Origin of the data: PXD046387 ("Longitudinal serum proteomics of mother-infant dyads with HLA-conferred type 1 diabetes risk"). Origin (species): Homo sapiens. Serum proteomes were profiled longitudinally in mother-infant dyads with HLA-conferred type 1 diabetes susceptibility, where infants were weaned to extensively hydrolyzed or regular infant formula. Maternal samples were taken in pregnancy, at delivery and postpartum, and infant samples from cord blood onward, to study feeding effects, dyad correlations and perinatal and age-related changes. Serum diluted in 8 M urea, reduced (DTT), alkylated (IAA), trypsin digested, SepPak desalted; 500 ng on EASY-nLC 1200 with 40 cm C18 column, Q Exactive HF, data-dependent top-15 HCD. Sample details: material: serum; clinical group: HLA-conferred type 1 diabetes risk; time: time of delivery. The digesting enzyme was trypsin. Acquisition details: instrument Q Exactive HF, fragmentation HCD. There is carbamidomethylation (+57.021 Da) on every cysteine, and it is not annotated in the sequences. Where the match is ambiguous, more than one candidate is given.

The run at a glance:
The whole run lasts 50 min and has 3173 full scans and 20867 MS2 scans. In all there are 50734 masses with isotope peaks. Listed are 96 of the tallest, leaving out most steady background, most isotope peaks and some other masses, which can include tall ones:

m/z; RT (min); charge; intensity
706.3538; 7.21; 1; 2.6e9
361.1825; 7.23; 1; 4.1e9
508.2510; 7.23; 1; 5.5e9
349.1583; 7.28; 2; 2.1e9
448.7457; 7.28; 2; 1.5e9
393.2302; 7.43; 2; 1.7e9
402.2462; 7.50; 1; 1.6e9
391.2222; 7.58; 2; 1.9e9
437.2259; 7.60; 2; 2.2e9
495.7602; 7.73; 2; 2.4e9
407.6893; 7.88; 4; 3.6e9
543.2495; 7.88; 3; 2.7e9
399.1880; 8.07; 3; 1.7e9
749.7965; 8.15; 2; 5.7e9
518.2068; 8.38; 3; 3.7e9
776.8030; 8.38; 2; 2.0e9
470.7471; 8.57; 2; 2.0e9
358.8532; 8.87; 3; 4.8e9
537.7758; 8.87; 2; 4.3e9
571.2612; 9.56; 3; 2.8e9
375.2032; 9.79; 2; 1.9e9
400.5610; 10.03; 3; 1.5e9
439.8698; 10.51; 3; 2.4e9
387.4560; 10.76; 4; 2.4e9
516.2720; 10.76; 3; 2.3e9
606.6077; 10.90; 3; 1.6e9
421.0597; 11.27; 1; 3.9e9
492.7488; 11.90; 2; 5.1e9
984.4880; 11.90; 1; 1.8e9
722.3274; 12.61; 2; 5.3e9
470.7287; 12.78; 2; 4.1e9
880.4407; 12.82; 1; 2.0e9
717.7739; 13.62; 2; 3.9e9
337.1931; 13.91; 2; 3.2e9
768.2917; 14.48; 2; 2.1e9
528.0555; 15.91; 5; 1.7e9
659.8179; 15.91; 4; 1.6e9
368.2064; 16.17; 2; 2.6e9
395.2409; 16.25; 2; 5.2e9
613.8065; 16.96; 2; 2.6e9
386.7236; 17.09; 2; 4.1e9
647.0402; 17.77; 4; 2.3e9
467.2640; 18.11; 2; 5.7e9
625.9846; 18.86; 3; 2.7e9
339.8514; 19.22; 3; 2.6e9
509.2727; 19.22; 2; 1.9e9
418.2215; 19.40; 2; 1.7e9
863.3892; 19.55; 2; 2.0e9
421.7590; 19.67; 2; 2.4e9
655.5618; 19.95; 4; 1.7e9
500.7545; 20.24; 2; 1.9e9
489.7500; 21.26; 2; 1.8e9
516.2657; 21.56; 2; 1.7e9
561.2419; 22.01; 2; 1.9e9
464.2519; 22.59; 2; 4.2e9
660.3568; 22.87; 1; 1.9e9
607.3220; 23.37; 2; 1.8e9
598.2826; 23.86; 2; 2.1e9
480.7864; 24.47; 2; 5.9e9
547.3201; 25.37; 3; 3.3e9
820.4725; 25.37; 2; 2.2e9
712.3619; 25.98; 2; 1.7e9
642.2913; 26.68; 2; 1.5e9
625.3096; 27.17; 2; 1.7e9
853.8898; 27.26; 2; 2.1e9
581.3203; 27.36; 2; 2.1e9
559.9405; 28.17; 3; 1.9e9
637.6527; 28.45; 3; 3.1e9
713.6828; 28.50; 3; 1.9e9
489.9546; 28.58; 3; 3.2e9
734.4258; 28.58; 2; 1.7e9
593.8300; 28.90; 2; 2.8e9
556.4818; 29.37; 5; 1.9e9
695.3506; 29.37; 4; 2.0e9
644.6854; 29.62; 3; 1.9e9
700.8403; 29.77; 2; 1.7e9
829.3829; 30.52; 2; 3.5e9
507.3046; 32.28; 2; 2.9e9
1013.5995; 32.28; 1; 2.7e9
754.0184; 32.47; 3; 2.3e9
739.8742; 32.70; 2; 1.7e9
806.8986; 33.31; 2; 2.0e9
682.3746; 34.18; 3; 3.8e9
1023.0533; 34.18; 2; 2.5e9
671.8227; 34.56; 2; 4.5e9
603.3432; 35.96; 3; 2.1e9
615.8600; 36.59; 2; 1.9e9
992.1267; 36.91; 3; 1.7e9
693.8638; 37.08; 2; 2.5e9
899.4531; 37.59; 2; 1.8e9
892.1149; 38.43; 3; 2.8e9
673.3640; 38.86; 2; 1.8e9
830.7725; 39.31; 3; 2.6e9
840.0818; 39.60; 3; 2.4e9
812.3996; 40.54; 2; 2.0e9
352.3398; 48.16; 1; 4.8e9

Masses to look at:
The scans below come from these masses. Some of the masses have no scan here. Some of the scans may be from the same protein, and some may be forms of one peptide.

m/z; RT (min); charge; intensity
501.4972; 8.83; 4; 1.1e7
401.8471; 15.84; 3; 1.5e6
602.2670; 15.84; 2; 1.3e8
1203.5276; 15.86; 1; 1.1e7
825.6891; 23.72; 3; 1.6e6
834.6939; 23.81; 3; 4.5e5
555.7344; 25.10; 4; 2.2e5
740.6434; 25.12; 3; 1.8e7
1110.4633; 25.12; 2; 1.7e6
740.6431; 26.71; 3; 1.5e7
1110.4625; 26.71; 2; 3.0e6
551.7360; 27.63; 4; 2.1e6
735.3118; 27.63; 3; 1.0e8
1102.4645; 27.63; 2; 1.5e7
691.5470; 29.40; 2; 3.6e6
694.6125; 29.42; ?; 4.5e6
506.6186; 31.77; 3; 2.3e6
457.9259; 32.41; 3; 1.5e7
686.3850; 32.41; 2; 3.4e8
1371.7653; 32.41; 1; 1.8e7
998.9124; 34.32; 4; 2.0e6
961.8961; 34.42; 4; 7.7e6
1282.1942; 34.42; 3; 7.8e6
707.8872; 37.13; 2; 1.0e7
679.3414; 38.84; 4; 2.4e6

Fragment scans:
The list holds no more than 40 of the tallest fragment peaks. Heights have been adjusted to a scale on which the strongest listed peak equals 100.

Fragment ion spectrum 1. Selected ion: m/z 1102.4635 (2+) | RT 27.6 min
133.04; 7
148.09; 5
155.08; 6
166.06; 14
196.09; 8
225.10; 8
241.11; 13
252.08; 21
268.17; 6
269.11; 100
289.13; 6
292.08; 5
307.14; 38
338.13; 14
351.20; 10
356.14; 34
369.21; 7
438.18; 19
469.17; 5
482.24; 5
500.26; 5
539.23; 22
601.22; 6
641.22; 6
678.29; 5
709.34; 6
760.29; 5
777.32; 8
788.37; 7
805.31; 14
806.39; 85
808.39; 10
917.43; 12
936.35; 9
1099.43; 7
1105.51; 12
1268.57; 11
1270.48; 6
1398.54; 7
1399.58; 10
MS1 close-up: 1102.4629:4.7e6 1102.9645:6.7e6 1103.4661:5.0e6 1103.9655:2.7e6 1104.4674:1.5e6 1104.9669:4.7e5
Annotation:
  269.11 b2
  806.39 y7
  307.14 y2
  356.14 b3
  539.23 y4
  438.18 y3
  338.13 b3-H2O
  805.31 b7
  241.11 a2
  917.43 y8-NH3
  1105.51 y10
  1268.57 y11
  936.35 b8
  777.32 a7
  225.10 int. HS
  1398.54 b12
  788.37 y7-H2O
  369.21 int. PGLT
  133.04 imm(C(cam))
  709.34 y6
  641.22 b6-NH3
  601.22 b5
  1270.48 b11
  155.08 int. PG
  268.17 int. PGL
  289.13 y2-H2O
  292.08 int. MC
  500.26 int. PGLTM
  469.17 b4-H2O
Best match: MHSMNGFMYGNQPGLTMCK
ID confidence: high
From: Ceruloplasmin (CP, P00450)

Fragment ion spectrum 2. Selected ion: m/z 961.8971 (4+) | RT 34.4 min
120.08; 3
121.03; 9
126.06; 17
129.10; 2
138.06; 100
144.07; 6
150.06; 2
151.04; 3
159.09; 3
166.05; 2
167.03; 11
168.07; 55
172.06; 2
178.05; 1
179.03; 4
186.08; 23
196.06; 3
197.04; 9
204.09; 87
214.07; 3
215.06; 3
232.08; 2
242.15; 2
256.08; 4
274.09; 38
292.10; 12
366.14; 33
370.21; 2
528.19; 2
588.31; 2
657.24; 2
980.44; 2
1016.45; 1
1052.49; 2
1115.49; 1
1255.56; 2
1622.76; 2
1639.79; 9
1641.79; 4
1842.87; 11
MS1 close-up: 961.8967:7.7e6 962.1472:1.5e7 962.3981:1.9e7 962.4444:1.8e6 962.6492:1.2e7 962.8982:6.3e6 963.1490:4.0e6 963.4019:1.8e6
Annotation:
  138.06 HexNAc fragment
  204.09 HexNAc
  168.07 HexNAc-2H2O
  274.09 NeuAc-H2O
  366.14 HexHexNAc
  186.08 HexNAc-H2O
  292.10 NeuAc
  1842.87 Y1
  1639.79 Y0
  144.07 HexNAc fragment
  120.08 imm(F)
  1052.49 y8
  242.15 b3
  588.31 b6
  528.19 Hex2HexNAc
  129.10 y1-H2O
  657.24 HexHexNAcNeuAc
  370.21 b4
Best match: AGLQAFFQVQECN(HexNAc4Hex5NeuAc2)K
ID confidence: fairly high
From: Ceruloplasmin (CP, P00450)

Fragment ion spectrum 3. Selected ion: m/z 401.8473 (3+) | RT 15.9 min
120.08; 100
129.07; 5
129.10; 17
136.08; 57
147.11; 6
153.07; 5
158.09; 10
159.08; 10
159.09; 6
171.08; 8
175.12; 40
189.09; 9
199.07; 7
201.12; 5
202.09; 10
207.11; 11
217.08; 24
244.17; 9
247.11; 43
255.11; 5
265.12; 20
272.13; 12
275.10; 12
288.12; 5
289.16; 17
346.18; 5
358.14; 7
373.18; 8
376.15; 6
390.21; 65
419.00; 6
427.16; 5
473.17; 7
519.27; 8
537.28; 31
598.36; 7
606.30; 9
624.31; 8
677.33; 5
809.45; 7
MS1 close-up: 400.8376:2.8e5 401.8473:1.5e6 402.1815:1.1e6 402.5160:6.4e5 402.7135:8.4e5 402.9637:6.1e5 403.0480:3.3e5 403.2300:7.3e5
Annotation:
  120.08 imm(F)
  390.21 y3
  136.08 imm(Y)
  175.12 y1
  537.28 y4
  217.08 int. TD
  265.12 a2
  289.16 y2
  275.10 b2-H2O
  272.13 y2-NH3
  158.09 y1-NH3
  159.08 int. AS
  189.09 int. TD-CO
  606.30 y5-H2O
  519.27 y4-H2O
  373.18 y3-NH3
  624.31 y5
  199.07 int. TD-H2O
  376.15 b3-H2O
  677.33 y6-H2O
  288.12 int. TDA
Best match: EYTDASFTNR
ID confidence: high
From: Ceruloplasmin (CP, P00450)

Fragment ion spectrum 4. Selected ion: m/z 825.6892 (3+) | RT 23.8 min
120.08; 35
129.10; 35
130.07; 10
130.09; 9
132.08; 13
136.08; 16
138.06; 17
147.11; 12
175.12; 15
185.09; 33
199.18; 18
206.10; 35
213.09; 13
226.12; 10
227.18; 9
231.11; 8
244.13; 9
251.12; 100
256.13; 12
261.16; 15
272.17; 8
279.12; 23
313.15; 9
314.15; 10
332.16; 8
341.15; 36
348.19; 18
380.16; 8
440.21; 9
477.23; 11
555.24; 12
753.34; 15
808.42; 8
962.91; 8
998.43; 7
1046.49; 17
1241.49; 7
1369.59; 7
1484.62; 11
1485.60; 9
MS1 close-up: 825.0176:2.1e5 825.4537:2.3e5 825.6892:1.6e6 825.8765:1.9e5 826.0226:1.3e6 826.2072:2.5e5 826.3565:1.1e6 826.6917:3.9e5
Annotation:
  251.12 a2
  341.15 int. PDQ
  120.08 imm(F)
  129.10 y1-H2O
  185.09 int. PD-CO
  279.12 b2
  348.19 y3
  261.16 y2
  753.34 y6
  213.09 int. PD
  555.24 int. PDQVD
  147.11 y1
  477.23 y4
  1484.62 y12
  440.21 int. PDQV
  244.13 y2-NH3
  130.09 y1-NH3
  380.16 b3
  1241.49 y10
  1369.59 y11
Best match: MFTTAPDQVDKEDEDFQ(deam)ESNK
ID confidence: fairly high
From: Ceruloplasmin (CP, P00450)

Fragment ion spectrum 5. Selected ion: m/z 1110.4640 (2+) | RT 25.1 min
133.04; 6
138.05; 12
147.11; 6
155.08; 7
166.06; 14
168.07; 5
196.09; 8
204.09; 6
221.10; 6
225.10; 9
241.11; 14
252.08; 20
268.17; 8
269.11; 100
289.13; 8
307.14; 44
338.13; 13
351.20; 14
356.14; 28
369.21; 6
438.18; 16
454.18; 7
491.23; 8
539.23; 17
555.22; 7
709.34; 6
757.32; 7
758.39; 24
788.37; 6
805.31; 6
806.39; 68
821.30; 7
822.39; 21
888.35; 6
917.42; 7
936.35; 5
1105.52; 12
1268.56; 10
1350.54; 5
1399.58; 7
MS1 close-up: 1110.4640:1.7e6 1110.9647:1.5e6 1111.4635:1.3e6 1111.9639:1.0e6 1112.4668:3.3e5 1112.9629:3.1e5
Relative to scan 1, the neutral mass is about 16.00 Da heavier. The peaks in common include that scan's b3, b7, y2, y3, y4, y6, y7 and y10.
Annotation:
  269.11 b2
  806.39 y7
  307.14 y2
  356.14 b3
  539.23 y4
  438.18 y3
  241.11 a2
  338.13 b3-H2O
  1105.52 y10
  225.10 int. HS
  289.13 y2-H2O
  268.17 int. PGL
  155.08 int. PG
  917.42 y8-NH3
  147.11 y1
  888.35 b8-CH4SO
  133.04 imm(C(cam))
  369.21 int. PGLT
  788.37 y7-H2O
  805.31 b7
  709.34 y6
  1350.54 b12-CH4SO
Best match: MHSMNGFM(ox)YGNQPGLTMCK
ID confidence: fairly high
Alternatives: MHSM(ox)NGFMYGNQPGLTMCK - very low
From: Ceruloplasmin (CP, P00450)

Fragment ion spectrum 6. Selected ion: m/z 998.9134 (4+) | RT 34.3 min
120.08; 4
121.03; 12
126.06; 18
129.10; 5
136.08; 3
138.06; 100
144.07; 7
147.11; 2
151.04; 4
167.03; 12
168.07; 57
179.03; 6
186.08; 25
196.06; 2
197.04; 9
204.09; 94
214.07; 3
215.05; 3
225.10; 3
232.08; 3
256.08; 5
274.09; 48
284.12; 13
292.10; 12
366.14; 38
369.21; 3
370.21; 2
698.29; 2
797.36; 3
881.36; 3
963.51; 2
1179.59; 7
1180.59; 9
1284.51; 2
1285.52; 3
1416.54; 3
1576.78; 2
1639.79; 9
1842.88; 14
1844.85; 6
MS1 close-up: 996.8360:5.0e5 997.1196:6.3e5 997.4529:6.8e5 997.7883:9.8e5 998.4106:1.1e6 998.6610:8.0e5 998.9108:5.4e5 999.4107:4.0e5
Annotation: none
Best match: no confident match

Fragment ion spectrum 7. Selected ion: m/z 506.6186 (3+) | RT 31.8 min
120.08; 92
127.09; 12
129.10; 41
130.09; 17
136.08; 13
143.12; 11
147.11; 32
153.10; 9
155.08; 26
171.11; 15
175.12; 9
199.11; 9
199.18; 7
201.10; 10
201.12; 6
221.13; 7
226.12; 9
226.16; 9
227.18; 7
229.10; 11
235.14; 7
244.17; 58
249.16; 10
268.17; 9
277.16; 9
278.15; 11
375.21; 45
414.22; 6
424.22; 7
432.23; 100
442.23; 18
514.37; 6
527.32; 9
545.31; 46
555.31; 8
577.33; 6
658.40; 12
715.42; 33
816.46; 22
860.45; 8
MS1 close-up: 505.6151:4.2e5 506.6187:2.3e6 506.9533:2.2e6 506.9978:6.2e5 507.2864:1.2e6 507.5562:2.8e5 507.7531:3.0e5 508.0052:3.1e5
Annotation:
  432.23 y4
  120.08 imm(F)
  545.31 y5
  375.21 y3
  129.10 y1-H2O
  715.42 y7
  147.11 y1
  155.08 int. GP
  816.46 y8
  442.23 b4
  130.09 y1-NH3
  171.11 a2
  658.40 y6
  127.09 int. GP-CO
  229.10 int. PM
  278.15 y2
  201.10 int. PM-CO
  199.11 b2
  268.17 int. IGP
  527.32 a5
  555.31 b5
  860.45 b8
  199.18 int. LI-CO
  424.22 b4-H2O
  227.18 int. LI
Best match: PTKDIFTGLIGPMK
ID confidence: high
From: Ceruloplasmin (CP, P00450)

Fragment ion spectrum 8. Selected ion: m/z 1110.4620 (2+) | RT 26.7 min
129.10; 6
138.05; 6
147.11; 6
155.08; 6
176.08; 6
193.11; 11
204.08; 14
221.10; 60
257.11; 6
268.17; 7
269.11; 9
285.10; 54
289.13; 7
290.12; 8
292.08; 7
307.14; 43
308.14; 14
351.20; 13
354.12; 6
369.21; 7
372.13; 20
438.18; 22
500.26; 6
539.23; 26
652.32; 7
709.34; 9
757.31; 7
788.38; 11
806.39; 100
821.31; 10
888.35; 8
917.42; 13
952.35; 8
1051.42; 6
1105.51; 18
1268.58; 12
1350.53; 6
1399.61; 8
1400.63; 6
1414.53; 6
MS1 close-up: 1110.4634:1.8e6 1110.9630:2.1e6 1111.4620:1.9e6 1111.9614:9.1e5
Same precursor as scan 5, but 2 min later. A modification may sit on another residue here, which would move the fragments between the two sites. The peaks in common include scan 5's y1, y2, y3, y4, y6, y7 and y10.
Annotation:
  806.39 y7
  221.10 b2-CH4SO
  285.10 b2
  307.14 y2
  539.23 y4
  438.18 y3
  372.13 b3
  1105.51 y10
  308.14 b3-CH4SO
  917.42 y8-NH3
  1268.58 y11
  788.38 y7-H2O
  821.31 b7
  709.34 y6
  952.35 b8
  290.12 y2-NH3
  888.35 b8-CH4SO
  1399.61 y12
  289.13 y2-H2O
  369.21 int. PGLT
  757.31 b7-CH4SO
  292.08 int. MC
  652.32 y5
  268.17 int. PGL
  354.12 b3-H2O
  257.11 a2
  1350.53 b12-CH4SO
  500.26 int. PGLTM
  129.10 y1-H2O
  155.08 int. PG
  1414.53 b12
  1051.42 b9-CH4SO
  147.11 y1
Best match: M(ox)HSMNGFMYGNQPGLTMCK
ID confidence: high
From: Ceruloplasmin (CP, P00450)

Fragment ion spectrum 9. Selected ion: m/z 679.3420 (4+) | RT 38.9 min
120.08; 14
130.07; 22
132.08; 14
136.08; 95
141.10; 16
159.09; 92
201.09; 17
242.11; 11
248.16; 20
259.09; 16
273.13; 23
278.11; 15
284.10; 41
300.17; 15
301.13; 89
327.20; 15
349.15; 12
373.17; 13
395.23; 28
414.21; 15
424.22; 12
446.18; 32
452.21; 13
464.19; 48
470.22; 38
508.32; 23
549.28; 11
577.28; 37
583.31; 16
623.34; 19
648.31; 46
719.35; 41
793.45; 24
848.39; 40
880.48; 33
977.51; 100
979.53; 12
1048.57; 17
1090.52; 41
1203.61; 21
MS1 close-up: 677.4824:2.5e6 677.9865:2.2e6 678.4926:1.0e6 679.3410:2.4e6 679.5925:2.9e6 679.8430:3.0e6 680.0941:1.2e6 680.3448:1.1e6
Annotation:
  136.08 imm(Y)
  159.09 imm(W)
  301.13 b2
  464.19 b3
  648.31 b5
  1090.52 b9
  719.35 b6
  848.39 b7
  470.22 int. PSGID
  577.28 b4
  880.48 y8
  446.18 b3-H2O
  395.23 y3
  793.45 y7
  508.32 y4
  273.13 a2
  1203.61 b10
  248.16 y2
  623.34 y5
  1048.57 y10
  201.09 int. AE
  259.09 int. EE
  583.31 int. PSGIDI
  278.11 int. NY
  414.21 int. IWN
  300.17 int. IW
  120.08 imm(F)
  373.17 int. SGID
  349.15 int. NYA
  242.11 int. PSG
  549.28 a4
Best match: HYYIAAEEIIWNYAPSGIDIFTK
ID confidence: high
From: Ceruloplasmin (CP, P00450)

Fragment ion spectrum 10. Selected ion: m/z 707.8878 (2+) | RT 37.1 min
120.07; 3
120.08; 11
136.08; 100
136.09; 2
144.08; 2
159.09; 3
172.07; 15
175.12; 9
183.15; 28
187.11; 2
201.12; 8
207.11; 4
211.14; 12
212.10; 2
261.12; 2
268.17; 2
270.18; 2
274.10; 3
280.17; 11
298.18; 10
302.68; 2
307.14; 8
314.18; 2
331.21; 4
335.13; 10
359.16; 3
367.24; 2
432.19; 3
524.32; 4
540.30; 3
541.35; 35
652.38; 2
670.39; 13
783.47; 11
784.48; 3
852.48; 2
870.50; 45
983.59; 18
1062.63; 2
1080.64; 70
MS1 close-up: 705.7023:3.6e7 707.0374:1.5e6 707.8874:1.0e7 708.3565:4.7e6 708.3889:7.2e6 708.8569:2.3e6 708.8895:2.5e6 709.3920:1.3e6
Annotation:
  136.08 imm(Y)
  1080.64 y10
  870.50 y8
  541.35 y5
  183.15 int. PL-CO
  983.59 y9
  172.07 b2
  670.39 y6
  211.14 int. PL
  783.47 y7
  280.17 int. PLS-H2O
  335.13 b3
  298.18 int. PLS
  175.12 y1
  201.12 int. LS
  307.14 a3
  524.32 y5-NH3
  331.21 y3
  432.19 b4
  540.30 int. PLSIE
  1062.63 y10-H2O
  314.18 y3-NH3
  268.17 int. PIG
  652.38 y6-H2O
  261.12 int. YP
  144.08 a2
  270.18 int. IGV
  367.24 int. PIGV
Best match: (carb)-GAYPLSIEPIGVR
ID confidence: fairly high
From: Ceruloplasmin (CP, P00450)

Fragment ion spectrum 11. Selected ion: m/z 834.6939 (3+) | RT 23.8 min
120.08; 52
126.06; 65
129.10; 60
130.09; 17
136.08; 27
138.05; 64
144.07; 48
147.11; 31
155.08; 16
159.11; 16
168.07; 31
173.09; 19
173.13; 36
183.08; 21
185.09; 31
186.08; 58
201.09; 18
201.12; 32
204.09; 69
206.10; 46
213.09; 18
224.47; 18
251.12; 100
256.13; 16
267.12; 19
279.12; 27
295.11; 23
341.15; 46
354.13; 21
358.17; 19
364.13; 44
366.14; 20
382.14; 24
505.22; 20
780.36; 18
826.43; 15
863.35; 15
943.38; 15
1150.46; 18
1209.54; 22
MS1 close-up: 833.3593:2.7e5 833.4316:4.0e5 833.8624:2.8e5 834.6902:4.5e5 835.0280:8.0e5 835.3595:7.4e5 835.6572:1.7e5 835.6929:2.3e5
Annotation:
  251.12 a2
  129.10 y1-H2O
  120.08 imm(F)
  341.15 int. PDQ
  147.11 y1
  279.12 b2
  505.22 y4
  358.17 y3-H2O
  780.36 y6
  130.09 y1-NH3
Best match: MFTTAPDQVDKEDEDFQES(fo)NK
ID confidence: low
From: Ceruloplasmin (CP, P00450), if the peptide is right

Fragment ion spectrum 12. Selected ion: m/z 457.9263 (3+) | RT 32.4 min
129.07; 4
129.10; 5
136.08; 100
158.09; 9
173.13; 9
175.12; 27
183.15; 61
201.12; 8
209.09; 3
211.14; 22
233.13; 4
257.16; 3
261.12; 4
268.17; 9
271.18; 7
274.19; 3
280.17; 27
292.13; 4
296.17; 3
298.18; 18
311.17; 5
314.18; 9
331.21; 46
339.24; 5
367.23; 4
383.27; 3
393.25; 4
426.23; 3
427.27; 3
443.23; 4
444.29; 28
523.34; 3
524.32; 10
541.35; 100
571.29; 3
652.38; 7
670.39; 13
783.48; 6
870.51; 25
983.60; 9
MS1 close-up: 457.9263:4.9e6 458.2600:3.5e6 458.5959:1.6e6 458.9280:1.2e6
Relative to scan 10, this peptide measures about 43.00 Da lighter. The peaks in common include that scan's y1, y3, y5, y6, y7, y8 and y9. Shifted by that mass: that scan's b2 to 129.07, b3 to 292.13.
Annotation:
  541.35 y5
  136.08 imm(Y)
  183.15 int. PL-CO
  331.21 y3
  444.29 y4
  280.17 int. PLS-H2O
  175.12 y1
  870.51 y8
  211.14 int. PL
  298.18 int. PLS
  670.39 y6
  524.32 y5-NH3
  158.09 y1-NH3
  983.60 y9
  173.13 int. LS-CO
  268.17 int. PIG
  314.18 y3-NH3
  201.12 int. LS
  271.18 y5++
  652.38 y6-H2O
  783.48 y7
  261.12 int. YP
  367.23 int. PIGV
  233.13 int. YP-CO
  129.07 b2
  292.13 b3
  427.27 y4-NH3
  257.16 y2-NH3
  571.29 b6-H2O
  274.19 y2
Best match: GAYPLSIEPIGVR
ID confidence: high
From: Ceruloplasmin (CP, P00450)

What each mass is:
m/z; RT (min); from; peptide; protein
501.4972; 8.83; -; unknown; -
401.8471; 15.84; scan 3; EYTDASFTNR; CP
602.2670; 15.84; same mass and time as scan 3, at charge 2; EYTDASFTNR; CP
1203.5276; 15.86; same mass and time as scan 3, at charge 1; EYTDASFTNR; CP
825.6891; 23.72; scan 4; MFTTAPDQVDKEDEDFQ(deam)ESNK; CP
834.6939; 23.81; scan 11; MFTTAPDQVDKEDEDFQES(fo)NK (only a guess); CP, if the peptide is right
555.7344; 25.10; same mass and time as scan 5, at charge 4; MHSMNGFM(ox)YGNQPGLTMCK (site uncertain); CP
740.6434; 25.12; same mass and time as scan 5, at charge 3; MHSMNGFM(ox)YGNQPGLTMCK (site uncertain); CP
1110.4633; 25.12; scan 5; MHSMNGFM(ox)YGNQPGLTMCK (site uncertain); CP
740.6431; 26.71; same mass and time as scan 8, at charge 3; M(ox)HSMNGFMYGNQPGLTMCK; CP
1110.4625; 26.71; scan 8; M(ox)HSMNGFMYGNQPGLTMCK; CP
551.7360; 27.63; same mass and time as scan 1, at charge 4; MHSMNGFMYGNQPGLTMCK; CP
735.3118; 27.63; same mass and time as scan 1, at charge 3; MHSMNGFMYGNQPGLTMCK; CP
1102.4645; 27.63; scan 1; MHSMNGFMYGNQPGLTMCK; CP
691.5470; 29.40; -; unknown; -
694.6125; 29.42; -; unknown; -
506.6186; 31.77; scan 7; PTKDIFTGLIGPMK; CP
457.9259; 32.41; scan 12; GAYPLSIEPIGVR; CP
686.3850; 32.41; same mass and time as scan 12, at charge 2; GAYPLSIEPIGVR; CP
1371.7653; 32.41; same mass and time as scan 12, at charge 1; GAYPLSIEPIGVR; CP
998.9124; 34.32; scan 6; unknown; -
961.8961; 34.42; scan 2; AGLQAFFQVQECN(HexNAc4Hex5NeuAc2)K; CP
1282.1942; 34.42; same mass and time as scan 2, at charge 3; AGLQAFFQVQECN(HexNAc4Hex5NeuAc2)K; CP
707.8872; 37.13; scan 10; (carb)-GAYPLSIEPIGVR; CP
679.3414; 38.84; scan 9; HYYIAAEEIIWNYAPSGIDIFTK; CP

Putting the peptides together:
- Scans 1, 2, 3, 4, 5, 7, 8, 9, 10 and 12: 7 peptides of Ceruloplasmin (CP, P00450). These scans cover residues 346-359, 373-395, 427-436, 469-481, 545-558 and 599-638 of its 1065 residues. Scan 11 may belong here too.